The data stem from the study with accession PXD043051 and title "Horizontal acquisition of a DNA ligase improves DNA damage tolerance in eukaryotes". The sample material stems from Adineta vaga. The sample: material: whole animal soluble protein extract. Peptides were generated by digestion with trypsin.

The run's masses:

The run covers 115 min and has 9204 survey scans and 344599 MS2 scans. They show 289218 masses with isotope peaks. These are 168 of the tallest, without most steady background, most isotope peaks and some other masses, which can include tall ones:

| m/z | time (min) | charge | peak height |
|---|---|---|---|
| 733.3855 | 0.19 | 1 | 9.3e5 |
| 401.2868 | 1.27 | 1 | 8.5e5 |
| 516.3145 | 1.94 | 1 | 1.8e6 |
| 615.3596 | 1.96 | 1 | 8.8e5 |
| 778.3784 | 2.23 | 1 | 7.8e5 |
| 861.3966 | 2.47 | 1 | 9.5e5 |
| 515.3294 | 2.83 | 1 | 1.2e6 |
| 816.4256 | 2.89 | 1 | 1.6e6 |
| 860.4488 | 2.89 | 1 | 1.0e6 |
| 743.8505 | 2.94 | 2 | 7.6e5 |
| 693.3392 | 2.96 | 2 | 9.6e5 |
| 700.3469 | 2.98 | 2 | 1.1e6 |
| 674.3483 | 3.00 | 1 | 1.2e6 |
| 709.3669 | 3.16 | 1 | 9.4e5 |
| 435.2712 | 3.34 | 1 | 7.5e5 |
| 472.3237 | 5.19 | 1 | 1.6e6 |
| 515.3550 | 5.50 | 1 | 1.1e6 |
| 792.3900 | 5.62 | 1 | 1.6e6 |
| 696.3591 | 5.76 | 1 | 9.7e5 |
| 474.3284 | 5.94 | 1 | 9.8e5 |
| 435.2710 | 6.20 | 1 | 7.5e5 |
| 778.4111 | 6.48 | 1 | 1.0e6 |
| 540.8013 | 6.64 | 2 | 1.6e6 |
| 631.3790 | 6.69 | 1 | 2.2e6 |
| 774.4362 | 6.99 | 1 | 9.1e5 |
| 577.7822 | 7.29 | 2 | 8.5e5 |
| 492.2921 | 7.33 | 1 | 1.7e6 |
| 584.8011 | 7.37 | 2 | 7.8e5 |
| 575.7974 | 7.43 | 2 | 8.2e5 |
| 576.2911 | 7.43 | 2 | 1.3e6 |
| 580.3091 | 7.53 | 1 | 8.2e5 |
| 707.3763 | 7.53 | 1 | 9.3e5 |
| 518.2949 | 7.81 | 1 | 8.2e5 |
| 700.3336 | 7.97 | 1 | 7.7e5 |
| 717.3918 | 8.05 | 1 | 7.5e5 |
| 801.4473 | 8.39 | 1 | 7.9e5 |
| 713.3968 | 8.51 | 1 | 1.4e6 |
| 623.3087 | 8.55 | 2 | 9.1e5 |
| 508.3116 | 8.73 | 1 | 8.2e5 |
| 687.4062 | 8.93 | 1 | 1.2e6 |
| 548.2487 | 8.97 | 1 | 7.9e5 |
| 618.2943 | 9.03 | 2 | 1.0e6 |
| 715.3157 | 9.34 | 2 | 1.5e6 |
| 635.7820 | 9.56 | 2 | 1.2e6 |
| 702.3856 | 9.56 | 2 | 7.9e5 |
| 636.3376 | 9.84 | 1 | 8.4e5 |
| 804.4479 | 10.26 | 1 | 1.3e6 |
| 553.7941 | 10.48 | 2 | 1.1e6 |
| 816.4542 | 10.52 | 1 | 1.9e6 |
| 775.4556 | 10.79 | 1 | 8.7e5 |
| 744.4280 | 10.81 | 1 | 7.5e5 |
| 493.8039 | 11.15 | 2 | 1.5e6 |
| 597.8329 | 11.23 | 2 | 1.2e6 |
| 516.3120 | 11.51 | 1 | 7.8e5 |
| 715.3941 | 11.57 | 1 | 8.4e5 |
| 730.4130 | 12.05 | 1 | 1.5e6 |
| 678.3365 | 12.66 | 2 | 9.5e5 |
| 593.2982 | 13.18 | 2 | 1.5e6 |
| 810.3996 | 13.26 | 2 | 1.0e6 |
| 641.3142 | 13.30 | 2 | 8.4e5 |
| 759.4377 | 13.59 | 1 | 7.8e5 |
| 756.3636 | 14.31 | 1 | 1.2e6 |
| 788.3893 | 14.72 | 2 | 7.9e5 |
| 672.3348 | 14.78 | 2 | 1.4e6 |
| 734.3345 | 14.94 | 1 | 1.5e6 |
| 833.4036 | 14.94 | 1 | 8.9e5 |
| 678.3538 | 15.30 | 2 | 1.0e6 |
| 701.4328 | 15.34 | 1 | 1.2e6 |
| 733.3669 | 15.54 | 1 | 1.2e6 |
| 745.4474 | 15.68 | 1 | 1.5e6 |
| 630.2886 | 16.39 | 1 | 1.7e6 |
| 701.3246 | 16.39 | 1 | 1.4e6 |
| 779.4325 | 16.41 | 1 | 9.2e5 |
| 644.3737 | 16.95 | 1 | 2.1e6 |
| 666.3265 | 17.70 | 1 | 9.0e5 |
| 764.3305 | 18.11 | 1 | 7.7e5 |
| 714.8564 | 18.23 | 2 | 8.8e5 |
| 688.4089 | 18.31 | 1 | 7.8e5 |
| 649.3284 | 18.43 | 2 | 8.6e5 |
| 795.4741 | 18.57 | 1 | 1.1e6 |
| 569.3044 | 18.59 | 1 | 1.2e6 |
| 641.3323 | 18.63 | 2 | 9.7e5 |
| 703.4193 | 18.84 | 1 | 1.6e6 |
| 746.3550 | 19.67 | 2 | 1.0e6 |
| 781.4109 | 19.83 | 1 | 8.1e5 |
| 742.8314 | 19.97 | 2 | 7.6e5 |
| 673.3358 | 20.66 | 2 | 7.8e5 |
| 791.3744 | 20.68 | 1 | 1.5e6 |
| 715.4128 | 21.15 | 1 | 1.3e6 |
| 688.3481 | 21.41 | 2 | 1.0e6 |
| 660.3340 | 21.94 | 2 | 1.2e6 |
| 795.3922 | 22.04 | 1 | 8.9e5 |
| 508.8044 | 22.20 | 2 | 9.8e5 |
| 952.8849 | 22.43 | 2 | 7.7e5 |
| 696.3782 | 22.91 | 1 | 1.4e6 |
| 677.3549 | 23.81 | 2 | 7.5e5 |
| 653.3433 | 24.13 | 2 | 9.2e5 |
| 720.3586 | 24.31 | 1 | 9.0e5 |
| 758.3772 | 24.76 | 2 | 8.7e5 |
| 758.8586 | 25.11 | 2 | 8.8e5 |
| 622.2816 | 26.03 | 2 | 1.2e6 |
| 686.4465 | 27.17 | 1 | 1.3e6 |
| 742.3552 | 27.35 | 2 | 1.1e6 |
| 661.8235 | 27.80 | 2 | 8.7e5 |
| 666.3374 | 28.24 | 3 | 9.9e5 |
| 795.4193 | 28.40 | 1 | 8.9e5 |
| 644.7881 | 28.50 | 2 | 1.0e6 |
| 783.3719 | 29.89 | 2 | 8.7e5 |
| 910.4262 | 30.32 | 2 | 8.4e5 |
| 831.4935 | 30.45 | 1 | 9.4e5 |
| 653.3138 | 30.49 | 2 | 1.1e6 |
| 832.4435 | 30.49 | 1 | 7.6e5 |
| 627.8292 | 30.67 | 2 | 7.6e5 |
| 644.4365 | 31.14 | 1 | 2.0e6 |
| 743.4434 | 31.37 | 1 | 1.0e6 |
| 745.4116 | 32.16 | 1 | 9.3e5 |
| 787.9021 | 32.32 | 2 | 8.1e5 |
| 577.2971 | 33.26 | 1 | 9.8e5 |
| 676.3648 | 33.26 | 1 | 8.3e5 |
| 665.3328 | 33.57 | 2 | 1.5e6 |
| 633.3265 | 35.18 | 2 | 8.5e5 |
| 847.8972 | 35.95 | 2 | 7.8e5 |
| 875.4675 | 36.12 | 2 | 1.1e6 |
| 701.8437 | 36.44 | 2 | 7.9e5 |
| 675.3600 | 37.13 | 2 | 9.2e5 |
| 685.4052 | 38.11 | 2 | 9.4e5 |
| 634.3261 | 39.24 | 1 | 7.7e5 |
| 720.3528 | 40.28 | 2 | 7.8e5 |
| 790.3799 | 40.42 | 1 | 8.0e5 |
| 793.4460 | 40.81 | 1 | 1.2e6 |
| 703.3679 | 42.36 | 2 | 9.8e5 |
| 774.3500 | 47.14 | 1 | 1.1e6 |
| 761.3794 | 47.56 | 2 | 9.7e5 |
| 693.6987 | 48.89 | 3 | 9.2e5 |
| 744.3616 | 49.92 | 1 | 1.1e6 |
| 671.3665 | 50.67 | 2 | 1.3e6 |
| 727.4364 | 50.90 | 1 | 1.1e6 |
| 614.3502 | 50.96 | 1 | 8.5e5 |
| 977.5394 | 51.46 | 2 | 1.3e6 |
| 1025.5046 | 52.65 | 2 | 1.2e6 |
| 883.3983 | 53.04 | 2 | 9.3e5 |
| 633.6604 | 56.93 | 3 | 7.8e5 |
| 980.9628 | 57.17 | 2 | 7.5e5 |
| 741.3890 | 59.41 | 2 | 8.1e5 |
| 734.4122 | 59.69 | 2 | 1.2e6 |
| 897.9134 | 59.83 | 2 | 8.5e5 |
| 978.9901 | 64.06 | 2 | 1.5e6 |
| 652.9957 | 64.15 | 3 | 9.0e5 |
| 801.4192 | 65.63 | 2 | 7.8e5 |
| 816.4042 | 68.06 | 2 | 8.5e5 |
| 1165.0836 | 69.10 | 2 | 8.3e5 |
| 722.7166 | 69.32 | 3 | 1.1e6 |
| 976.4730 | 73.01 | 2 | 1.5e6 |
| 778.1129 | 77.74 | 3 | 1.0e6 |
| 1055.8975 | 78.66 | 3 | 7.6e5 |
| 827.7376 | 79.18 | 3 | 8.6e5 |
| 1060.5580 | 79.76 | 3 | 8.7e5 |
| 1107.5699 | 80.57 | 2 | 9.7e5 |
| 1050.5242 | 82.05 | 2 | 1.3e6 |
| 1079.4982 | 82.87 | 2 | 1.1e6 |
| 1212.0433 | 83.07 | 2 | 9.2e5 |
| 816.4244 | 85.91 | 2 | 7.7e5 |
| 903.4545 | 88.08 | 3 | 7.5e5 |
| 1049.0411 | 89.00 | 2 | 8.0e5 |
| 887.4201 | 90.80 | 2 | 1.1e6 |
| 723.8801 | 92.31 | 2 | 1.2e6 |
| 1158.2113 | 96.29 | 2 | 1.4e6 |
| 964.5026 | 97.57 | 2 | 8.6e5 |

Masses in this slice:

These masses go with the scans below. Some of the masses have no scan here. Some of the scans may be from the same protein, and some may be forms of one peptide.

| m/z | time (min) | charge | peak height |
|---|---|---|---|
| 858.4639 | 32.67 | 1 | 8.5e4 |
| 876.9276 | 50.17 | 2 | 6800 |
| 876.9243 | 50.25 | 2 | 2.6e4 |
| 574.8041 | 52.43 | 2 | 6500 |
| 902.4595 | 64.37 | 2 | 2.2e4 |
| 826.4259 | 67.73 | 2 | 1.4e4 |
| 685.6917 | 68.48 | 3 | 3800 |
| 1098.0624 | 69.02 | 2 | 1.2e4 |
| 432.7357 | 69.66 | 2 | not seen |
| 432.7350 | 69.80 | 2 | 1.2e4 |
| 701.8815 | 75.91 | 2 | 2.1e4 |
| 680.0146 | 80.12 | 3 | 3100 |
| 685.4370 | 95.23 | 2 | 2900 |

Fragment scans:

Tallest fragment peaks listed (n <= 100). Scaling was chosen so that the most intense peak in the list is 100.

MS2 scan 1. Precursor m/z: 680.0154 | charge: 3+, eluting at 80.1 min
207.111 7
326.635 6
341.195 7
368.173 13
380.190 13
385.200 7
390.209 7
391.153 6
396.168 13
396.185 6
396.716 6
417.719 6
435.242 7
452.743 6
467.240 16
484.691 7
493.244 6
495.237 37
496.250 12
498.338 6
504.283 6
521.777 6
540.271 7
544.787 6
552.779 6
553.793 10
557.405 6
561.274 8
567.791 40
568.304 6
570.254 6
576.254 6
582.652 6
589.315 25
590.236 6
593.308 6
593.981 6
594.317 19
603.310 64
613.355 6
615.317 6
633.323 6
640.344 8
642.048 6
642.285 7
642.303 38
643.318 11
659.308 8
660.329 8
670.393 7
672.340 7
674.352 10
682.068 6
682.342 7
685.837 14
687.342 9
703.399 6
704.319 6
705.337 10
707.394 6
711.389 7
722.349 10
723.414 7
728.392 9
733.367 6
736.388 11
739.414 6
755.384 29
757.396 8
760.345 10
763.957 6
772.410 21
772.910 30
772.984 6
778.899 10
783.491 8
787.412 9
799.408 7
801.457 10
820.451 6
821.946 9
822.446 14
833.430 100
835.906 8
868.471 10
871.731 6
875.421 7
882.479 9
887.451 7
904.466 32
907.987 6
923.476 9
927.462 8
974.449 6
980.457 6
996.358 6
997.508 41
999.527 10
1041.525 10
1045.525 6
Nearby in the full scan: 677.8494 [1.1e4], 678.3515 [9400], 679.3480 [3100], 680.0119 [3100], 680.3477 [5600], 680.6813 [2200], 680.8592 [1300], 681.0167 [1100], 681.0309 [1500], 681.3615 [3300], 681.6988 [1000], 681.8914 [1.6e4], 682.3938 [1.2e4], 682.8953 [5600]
Proposed peptides:
  (pyro)-QFHVFILEHAPFFTGHK (prob. 99%)
Fragment matches: y3 341.195, a3 368.173, b3 396.168, y8++ 452.743, a4 467.240, int PFFT 493.244, b4 495.237, b9++ 567.791, y5 589.315, y15+++ 593.981, b10++ 603.310, y11-H2O++ 633.323, b5 642.303, b11-NH3++ 643.318, precursor-NH3+++ 674.352, y6 736.388, b6 755.384, y13++ 772.410, y13++ isotope 772.910, y14++ 821.946, y14++ isotope 822.446, y7 833.430, b7 868.471, y8-NH3 887.451, y8 904.466, b8 997.508, y9 1041.525

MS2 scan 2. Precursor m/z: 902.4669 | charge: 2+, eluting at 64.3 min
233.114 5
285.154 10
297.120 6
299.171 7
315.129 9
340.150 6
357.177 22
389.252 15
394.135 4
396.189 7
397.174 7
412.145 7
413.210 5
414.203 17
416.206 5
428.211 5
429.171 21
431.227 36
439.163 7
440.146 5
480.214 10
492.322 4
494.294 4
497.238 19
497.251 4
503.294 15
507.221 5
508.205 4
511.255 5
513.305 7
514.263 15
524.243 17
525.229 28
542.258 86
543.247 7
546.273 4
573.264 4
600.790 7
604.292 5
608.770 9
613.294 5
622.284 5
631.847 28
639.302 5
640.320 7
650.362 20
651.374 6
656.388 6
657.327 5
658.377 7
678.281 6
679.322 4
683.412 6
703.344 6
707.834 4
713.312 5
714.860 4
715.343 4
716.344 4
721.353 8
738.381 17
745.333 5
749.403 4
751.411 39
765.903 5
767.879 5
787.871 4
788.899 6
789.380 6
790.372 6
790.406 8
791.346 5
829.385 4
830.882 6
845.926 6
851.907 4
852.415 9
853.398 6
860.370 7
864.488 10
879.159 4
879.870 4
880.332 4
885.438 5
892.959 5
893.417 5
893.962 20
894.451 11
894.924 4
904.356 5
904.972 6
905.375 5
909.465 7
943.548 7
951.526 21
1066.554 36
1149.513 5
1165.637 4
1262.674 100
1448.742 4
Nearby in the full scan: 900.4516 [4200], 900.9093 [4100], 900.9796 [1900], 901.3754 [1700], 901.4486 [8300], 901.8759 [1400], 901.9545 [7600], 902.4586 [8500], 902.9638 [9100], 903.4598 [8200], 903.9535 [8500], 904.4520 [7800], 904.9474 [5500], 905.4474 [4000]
Proposed peptides:
  LNEGQPVDSITFNITR (prob. 99%)
Fragment matches: int EGQ-H2O 297.120, int EGQ 315.129, b3-NH3 340.150, b3 357.177, y3 389.252, b4-H2O 396.189, b4-NH3 397.174, b4 414.203, int NEGQ 429.171, y4 503.294, a5 514.263, b5-H2O 524.243, b5-NH3 525.229, b5 542.258, b6-NH3 622.284, y11++ 631.847, b6 639.302, y5 650.362, b7-NH3 721.353, b7 738.381, y6 751.411, y14++ 788.899, y15++ 845.926, b8 853.398, y7 864.488, precursor-NH3++ 893.962, y8 951.526, y9 1066.554, y10 1165.637, y11 1262.674

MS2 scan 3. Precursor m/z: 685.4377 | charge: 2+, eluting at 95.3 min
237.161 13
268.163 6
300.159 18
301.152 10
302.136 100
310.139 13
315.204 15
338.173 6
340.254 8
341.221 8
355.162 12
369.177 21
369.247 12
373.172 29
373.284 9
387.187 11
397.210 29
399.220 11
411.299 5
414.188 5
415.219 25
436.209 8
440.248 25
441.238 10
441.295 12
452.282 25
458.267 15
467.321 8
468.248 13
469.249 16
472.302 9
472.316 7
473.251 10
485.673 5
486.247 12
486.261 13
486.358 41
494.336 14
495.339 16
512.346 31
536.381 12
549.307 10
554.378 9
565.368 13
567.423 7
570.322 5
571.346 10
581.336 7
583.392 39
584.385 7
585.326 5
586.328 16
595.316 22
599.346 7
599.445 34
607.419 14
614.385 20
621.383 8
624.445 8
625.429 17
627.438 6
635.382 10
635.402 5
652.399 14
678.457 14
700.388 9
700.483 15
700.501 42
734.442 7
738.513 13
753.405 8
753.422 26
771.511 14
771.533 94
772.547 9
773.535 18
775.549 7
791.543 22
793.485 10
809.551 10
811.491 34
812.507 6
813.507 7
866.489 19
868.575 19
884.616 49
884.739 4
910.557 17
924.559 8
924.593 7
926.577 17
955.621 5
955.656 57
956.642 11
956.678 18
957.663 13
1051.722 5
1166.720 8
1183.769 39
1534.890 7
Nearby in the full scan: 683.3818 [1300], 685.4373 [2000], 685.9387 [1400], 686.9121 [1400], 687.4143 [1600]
Proposed peptides:
  SVDLALATILILK (prob. 99%)
Fragment matches: b3 302.136, int LALA 369.247, y3 373.284, b4-H2O 397.210, b4 415.219, b5-H2O 468.248, b5 486.261, y4 486.358, a6 571.346, b6-H2O 581.336, y11-H2O++ 583.392, b6 599.346, y5 599.445, y6 700.501, b8-H2O 753.422, y7 771.533, b9-H2O 866.489, y8 884.616, y9 955.656, y10-NH3 1051.722, y11-NH3 1166.720, y11 1183.769

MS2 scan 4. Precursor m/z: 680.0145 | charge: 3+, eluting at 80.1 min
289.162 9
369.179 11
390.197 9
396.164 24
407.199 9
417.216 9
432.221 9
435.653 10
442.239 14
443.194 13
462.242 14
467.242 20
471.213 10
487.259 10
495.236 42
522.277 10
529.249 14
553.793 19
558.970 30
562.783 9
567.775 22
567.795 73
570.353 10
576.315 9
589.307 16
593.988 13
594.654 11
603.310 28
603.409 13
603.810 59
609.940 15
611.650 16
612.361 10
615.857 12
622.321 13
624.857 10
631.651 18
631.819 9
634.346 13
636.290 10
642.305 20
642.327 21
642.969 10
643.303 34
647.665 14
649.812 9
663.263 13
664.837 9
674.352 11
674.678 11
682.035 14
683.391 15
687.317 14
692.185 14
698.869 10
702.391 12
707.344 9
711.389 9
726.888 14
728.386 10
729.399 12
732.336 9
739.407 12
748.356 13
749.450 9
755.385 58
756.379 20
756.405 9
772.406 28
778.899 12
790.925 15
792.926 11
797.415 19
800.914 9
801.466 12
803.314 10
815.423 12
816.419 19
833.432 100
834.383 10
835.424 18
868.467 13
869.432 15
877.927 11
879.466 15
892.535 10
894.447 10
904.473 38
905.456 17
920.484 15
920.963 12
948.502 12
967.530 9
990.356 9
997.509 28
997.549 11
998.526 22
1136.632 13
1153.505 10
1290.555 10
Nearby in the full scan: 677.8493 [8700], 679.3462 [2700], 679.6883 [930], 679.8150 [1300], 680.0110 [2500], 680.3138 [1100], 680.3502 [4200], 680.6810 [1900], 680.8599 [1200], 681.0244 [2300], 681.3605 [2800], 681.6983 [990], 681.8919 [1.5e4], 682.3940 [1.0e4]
The same precursor as scan 1 and at about the same time. The peaks in common include that scan's b7, b8, b9++, b10++, y5, y7, y8 and y13++.
Proposed peptides:
  (pyro)-QFHVFILEHAPFFTGHK (prob. 99%)
Fragment matches: b3 396.164, y7++ 417.216, y4 442.239, a4 467.242, b4 495.236, b9++ 567.795, y5 589.307, b10++ 603.310, b5 642.305, y11++ 642.327, y12++ 698.869, b6 755.385, y13++ 772.406, y7-H2O 815.423, y7 833.432, b7 868.467, b15-NH3++ 869.432, b15++ 877.927, y8 904.473, b8 997.509

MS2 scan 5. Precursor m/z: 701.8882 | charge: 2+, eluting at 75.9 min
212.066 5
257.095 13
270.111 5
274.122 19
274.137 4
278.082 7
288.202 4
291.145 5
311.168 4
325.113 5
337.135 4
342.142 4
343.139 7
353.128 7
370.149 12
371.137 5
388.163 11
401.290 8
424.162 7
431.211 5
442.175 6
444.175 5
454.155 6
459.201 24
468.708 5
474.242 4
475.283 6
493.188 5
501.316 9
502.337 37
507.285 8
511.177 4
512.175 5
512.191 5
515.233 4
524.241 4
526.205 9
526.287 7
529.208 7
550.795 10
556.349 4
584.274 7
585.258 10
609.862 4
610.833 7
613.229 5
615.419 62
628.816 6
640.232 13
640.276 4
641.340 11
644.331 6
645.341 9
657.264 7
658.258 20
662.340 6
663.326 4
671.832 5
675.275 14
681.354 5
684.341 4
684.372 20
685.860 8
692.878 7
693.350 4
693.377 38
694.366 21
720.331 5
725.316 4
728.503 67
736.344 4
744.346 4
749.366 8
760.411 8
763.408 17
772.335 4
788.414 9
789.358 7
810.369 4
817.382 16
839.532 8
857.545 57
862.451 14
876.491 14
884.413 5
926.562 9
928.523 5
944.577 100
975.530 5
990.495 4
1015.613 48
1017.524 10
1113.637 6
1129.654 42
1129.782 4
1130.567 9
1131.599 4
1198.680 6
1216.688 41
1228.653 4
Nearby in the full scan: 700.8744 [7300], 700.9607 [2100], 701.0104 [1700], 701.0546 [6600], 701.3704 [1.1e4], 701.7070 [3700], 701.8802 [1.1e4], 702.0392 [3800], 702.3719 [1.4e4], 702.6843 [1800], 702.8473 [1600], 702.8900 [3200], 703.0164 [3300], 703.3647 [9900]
Proposed peptides: unidentified

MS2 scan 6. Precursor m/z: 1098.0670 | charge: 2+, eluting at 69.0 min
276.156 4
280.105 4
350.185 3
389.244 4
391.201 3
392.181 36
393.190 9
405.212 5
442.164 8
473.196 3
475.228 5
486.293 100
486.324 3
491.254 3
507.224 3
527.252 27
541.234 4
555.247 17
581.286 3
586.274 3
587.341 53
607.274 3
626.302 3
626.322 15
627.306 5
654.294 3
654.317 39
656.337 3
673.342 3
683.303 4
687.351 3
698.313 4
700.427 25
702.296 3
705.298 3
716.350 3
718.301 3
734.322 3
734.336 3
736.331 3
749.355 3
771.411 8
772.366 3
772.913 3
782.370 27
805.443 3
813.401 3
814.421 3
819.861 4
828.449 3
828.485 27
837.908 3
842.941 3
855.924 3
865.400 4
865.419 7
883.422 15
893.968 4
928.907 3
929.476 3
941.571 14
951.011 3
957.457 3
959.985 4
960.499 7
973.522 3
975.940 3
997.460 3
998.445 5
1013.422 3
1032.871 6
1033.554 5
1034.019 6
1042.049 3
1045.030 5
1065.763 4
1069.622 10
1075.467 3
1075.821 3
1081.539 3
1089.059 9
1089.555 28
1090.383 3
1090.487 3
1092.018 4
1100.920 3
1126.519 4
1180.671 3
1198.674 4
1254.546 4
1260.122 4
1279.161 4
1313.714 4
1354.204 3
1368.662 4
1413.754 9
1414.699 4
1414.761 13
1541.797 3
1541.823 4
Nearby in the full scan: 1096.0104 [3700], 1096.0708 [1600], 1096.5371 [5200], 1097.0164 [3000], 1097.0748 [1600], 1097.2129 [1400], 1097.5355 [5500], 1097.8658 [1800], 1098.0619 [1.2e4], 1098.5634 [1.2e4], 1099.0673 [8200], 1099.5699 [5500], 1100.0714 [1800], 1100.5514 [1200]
Proposed peptides: unknown

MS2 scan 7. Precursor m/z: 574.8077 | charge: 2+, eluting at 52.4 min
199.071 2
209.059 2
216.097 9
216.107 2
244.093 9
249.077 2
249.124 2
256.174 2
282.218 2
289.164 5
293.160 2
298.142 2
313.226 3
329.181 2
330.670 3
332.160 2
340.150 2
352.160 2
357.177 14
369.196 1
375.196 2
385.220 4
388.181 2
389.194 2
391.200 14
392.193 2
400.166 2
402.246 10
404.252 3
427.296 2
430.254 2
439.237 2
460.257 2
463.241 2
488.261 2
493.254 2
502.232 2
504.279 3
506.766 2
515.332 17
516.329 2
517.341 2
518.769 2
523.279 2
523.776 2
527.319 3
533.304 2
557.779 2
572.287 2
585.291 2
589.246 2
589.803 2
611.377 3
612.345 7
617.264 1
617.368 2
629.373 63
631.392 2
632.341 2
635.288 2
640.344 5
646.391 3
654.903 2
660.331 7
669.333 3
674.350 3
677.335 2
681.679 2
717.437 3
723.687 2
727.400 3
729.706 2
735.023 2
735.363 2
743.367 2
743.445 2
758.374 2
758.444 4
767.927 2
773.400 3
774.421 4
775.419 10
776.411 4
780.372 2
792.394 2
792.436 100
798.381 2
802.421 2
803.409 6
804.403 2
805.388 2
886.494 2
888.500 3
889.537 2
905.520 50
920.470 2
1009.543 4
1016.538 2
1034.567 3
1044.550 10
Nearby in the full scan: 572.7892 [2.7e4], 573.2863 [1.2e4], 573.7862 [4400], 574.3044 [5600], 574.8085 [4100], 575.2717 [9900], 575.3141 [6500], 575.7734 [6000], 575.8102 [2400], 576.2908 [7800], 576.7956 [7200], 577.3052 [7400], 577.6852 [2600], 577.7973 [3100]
Proposed peptides:
  NEIYNLLNR (prob. 99%)
Fragment matches: a2 216.097, b2 244.093, y2 289.164, a3 329.181, b3-NH3 340.150, b3 357.177, y3-NH3 385.220, int IYN 391.200, y3 402.246, b4-H2O 502.232, int IYNL 504.279, y4 515.332, y5-NH3 612.345, y5 629.373, y6 792.436, y7-NH3 888.500, y7 905.520, y8 1034.567

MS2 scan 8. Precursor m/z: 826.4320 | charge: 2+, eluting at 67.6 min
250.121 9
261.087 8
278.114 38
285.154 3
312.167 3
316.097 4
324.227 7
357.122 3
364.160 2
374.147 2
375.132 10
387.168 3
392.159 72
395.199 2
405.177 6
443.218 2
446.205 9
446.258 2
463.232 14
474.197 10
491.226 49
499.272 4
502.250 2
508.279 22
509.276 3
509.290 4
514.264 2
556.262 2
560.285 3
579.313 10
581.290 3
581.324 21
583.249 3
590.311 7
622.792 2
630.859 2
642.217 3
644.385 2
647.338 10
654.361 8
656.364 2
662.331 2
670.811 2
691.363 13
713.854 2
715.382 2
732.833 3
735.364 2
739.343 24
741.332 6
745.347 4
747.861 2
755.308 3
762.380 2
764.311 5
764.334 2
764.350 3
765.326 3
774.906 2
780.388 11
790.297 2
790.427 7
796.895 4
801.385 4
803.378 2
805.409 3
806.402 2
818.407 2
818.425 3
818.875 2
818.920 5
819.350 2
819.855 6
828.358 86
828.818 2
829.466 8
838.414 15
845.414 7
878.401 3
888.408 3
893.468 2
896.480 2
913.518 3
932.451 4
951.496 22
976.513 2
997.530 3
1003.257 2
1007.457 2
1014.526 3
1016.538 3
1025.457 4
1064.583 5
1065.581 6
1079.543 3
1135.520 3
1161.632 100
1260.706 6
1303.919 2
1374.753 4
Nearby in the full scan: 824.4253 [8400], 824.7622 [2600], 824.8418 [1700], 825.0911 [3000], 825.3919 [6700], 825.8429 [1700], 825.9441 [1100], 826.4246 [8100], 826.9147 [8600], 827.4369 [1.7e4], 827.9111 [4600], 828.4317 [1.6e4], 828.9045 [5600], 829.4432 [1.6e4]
Proposed peptides:
  NYNVPLLVC(cam)APTYK (prob. 99%)
Fragment matches: a2 250.121, b2-NH3 261.087, b2 278.114, int PLL 324.227, a3 364.160, b3-H2O 374.147, b3-NH3 375.132, b3 392.159, a4 463.232, b4-NH3 474.197, b4 491.226, y4 508.279, y5 579.313, y10++ 581.324, y11++ 630.859, int PLLVC(cam)A 654.361, y6 739.343, y7 838.414, b8-NH3 896.480, b8 913.518, y8 951.496, y9 1064.583, y9 isotope 1065.581, y10 1161.632, y11 1260.706, y12 1374.753

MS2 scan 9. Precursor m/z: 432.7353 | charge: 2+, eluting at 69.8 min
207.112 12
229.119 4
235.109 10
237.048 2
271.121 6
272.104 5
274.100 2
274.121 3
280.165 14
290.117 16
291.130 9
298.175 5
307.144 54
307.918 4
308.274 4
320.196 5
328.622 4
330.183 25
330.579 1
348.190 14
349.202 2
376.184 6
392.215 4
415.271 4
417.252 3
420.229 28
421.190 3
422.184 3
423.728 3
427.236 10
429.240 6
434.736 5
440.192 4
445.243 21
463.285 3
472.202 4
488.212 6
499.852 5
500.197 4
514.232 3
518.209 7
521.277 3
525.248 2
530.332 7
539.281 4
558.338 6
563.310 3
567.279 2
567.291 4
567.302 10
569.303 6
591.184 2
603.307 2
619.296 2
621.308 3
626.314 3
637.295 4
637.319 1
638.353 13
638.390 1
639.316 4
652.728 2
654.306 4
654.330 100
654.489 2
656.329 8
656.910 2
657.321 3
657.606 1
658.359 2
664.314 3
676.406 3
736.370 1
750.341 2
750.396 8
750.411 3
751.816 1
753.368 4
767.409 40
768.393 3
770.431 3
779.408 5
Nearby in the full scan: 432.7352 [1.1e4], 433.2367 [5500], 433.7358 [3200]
Proposed peptides:
  PISFIC(cam)K (prob. 98%)
Fragment matches: int SF-CO 207.112, int SF 235.109, int IC(cam) 274.121, b3-H2O 280.165, y2-NH3 290.117, b3 298.175, y2 307.144, int ISF-H2O 330.183, int ISF 348.190, a4 417.252, y3 420.229, int FIC(cam) 421.190, precursor-H2O++ 423.728, b4-H2O 427.236, b4 445.243, a5 530.332, b5 558.338, y4 567.291, y5-NH3 637.295, y5 654.330, y6-NH3 750.396, y6 767.409

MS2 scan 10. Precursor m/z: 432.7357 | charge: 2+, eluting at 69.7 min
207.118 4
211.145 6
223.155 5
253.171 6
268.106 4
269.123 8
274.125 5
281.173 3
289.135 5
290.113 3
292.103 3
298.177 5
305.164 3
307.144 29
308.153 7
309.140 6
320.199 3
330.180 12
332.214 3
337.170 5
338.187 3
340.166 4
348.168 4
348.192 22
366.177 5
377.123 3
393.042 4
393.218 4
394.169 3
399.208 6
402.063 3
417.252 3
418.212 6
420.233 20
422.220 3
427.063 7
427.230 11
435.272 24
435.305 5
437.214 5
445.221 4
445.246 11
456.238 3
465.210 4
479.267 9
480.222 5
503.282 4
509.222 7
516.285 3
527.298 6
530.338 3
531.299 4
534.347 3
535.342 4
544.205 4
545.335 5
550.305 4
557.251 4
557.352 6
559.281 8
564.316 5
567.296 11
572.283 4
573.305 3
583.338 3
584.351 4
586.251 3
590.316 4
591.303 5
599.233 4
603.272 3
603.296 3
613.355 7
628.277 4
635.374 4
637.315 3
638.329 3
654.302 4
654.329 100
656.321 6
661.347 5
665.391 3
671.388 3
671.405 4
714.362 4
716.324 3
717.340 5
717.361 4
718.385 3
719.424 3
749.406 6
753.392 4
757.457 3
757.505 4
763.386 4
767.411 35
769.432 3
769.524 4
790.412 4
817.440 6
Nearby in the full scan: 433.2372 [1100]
The same precursor as scan 9 and at about the same time. The peaks in common include that scan's b3, b4, y2, y3, y4, y5 and y6.
Proposed peptides:
  PISFIC(cam)K (prob. 95%)
Fragment matches: b2 211.145, y2-H2O 289.135, y2-NH3 290.113, b3 298.177, y2 307.144, int ISF-H2O 330.180, int ISF 348.192, a4 417.252, y3 420.233, b4-H2O 427.230, b4 445.246, y4 567.296, y5 654.329, y6-H2O 749.406, y6 767.411

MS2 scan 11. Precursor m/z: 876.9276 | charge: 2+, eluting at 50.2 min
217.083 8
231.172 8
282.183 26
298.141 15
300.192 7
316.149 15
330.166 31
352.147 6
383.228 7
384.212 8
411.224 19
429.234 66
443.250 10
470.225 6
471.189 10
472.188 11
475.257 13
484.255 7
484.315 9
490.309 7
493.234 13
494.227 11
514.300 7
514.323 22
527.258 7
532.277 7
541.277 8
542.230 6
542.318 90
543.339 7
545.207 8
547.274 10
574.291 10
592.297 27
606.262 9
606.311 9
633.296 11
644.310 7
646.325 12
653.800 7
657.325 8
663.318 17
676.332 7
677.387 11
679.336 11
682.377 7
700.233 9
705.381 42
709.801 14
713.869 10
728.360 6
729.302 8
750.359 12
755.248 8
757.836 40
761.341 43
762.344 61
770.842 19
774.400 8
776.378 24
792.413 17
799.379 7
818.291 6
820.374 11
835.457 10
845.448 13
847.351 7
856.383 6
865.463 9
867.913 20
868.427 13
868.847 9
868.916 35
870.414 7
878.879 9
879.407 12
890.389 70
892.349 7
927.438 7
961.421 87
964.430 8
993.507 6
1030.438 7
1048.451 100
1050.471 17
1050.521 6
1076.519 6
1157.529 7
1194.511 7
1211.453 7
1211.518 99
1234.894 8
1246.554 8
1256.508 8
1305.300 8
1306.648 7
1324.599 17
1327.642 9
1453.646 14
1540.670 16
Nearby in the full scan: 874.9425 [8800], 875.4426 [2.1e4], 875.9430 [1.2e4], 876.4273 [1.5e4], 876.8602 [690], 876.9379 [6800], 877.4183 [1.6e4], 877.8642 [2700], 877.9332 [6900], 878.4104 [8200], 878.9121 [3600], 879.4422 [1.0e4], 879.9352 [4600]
Proposed peptides:
  IVSELYSAEDNDLER (prob. 90%)
Fragment matches: int SE 217.083, b3-H2O 282.183, int VSE-H2O 298.141, b3 300.192, int VSE 316.149, int SEL 330.166, b4-H2O 411.224, b4 429.234, a5 514.323, y4 532.277, b5 542.318, y10++ 606.262, y11-H2O++ 653.800, a6 677.387, b6 705.381, y6 761.341, y13++ 770.842, b7-H2O 774.400, b7 792.413, y14++ 820.374, b8-H2O 845.448, precursor-H2O++ 867.913, y7 890.389, y8 961.421, y9-H2O 1030.438, y9 1048.451, y10 1211.518, y11 1324.599, y12 1453.646, y13 1540.670

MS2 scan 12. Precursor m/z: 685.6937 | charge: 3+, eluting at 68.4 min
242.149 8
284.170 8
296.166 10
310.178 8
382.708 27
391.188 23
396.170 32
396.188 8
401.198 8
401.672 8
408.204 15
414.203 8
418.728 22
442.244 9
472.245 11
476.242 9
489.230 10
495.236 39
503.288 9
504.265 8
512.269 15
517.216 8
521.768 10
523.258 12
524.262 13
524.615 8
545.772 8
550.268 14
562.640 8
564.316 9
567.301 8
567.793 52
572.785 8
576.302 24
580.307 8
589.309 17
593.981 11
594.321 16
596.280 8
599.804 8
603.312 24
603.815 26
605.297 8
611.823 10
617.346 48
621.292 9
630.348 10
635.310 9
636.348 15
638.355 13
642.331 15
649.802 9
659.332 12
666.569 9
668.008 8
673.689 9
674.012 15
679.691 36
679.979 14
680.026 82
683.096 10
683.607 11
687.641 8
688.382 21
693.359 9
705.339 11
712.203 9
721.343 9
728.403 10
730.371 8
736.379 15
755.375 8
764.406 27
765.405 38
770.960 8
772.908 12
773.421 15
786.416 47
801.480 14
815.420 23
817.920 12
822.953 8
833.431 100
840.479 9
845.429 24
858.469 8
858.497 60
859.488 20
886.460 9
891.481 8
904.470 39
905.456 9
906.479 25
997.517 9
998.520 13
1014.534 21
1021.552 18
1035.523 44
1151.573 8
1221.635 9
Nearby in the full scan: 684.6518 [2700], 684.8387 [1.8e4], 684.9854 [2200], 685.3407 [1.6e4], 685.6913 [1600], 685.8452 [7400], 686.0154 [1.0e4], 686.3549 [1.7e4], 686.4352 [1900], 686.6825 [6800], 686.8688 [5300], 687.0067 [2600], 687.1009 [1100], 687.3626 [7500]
Against scan 1, this peptide measures about 17.03 Da heavier. The peaks in common include scan 1's y5, y6, y7, y8 and y15+++. Shifted by that mass, divided by the ion's charge: that scan's b4 to 512.269, b5 to 659.332, b8 to 1014.534, b9++ to 576.302, b10++ to 611.823.
Proposed peptides:
  QFHVFILEHAPFFTGHK (prob. 99%)
Fragment matches: y2 284.170, b3-NH3 396.170, y4 442.244, b4-NH3 495.236, int FILE 503.288, b4 512.269, int PFFTG 550.268, b9-H2O++ 567.301, b9-NH3++ 567.793, b9++ 576.302, y5 589.309, y15+++ 593.981, b10-NH3++ 603.312, b10-NH3++ isotope 603.815, b10++ 611.823, y11++ 642.331, b5 659.332, precursor-H2O+++ 679.691, precursor-NH3+++ 680.026, y6 736.379, y7-H2O 815.420, y7 833.431, b15++ 886.460, y8 904.470, b8-NH3 997.517, b8 1014.534

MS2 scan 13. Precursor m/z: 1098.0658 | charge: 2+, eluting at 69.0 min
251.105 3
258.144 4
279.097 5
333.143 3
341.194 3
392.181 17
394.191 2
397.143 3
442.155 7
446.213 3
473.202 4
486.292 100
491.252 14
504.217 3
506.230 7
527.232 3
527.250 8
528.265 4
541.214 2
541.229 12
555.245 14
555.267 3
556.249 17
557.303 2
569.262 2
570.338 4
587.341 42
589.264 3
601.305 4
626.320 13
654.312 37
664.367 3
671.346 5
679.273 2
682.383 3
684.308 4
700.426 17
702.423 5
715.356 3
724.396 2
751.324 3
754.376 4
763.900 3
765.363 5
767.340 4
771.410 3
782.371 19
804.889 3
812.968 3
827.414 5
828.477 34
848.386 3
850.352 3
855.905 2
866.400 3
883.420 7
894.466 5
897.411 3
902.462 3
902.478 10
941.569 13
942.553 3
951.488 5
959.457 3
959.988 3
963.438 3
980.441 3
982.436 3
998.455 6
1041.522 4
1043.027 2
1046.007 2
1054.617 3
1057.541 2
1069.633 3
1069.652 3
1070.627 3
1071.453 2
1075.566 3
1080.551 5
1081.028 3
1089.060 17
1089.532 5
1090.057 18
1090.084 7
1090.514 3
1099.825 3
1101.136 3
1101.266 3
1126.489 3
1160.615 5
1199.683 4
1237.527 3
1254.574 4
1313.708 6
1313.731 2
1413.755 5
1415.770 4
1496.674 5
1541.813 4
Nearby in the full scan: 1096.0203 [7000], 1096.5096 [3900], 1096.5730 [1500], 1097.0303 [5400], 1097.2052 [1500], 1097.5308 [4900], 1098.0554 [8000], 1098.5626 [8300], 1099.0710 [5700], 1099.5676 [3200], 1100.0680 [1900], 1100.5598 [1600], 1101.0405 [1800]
Proposed peptides: unassigned

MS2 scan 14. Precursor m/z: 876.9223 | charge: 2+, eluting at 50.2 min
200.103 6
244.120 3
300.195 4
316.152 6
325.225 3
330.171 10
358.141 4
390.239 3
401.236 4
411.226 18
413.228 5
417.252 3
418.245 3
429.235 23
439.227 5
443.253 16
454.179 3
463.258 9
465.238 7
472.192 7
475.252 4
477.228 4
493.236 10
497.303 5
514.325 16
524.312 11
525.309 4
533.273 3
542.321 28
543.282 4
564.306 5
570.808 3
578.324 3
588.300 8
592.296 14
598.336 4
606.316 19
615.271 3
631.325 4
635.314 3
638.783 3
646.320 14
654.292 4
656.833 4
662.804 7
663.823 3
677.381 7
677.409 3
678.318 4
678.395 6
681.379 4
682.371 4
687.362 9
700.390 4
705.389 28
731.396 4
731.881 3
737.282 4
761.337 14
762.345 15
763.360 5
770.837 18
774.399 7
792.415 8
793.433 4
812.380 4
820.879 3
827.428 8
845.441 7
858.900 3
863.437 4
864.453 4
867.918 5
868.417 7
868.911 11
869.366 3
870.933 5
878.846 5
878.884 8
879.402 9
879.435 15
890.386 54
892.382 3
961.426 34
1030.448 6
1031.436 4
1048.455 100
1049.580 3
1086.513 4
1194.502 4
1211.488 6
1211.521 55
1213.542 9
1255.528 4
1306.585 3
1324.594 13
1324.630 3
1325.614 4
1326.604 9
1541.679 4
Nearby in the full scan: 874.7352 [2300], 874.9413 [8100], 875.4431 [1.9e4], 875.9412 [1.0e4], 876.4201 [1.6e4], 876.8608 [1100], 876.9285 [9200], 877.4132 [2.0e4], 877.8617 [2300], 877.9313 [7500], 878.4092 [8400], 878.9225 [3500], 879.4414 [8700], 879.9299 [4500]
The same precursor as scan 11 and at about the same time. Recurring here: scan 11's b7, y6, y7, y8, y9, y10, y11 and y13++.
Proposed peptides:
  IVSELYSAEDNDLER (prob. 99%)
Fragment matches: b3 300.195, int VSE 316.152, b4-H2O 411.226, y3 417.252, b4 429.235, a5 514.325, b5-H2O 524.312, b5 542.321, y5 646.320, y11-NH3++ 654.292, y11++ 662.804, b6-H2O 687.362, b6 705.389, y6 761.337, y13++ 770.837, b7-H2O 774.399, b7 792.415, b8-H2O 845.441, b8 863.437, precursor-H2O++ 867.918, precursor-NH3++ 868.417, precursor-NH3++ isotope 868.911, y7 890.386, y8 961.426, y9-H2O 1030.448, y9-NH3 1031.436, y9 1048.455, y10-NH3 1194.502, y10 1211.521, y11-H2O 1306.585, y11 1324.594

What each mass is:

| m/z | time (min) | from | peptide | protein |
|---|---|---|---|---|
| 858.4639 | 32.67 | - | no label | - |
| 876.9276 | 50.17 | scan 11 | IVSELYSAEDNDLER | Translation initiation factor eIF2B subunit beta (A0A814MQ64) |
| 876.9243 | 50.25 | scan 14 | IVSELYSAEDNDLER | Translation initiation factor eIF2B subunit beta (A0A814MQ64) |
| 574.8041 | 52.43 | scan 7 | NEIYNLLNR | THUMP domain-containing protein (A0A814MFM7) |
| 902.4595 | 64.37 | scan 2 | LNEGQPVDSITFNITR | Translation initiation factor eIF2B subunit beta (A0A814MQ64) |
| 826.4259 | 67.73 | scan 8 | NYNVPLLVC(cam)APTYK | Translation initiation factor eIF2B subunit beta (A0A814MQ64) |
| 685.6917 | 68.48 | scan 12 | QFHVFILEHAPFFTGHK | Translation initiation factor eIF2B subunit beta (A0A814MQ64) |
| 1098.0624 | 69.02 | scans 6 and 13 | no label | - |
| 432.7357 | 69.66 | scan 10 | PISFIC(cam)K | THUMP domain-containing protein (A0A814MFM7) |
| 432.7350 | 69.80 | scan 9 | PISFIC(cam)K | THUMP domain-containing protein (A0A814MFM7) |
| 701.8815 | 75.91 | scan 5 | no label | - |
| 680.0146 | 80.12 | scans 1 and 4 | (pyro)-QFHVFILEHAPFFTGHK | Translation initiation factor eIF2B subunit beta (A0A814MQ64) |
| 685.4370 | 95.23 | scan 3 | SVDLALATILILK | Translation initiation factor eIF2B subunit beta (A0A814MQ64) |

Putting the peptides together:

- Scans 1, 2, 3, 4, 8, 11, 12 and 14: 5 peptides of Translation initiation factor eIF2B subunit beta (JYZ213_LOCUS20217, A0A814MQ64, Adineta steineri). These scans cover residues 27-39, 64-79, 219-235, 293-306 and 373-387 of its 394 residues.
- Scans 7, 9 and 10: 2 peptides of THUMP domain-containing protein (BJG266_LOCUS35306, A0A814MFM7, Adineta steineri). These scans cover residues 51-59 and 153-159 of its 336 residues.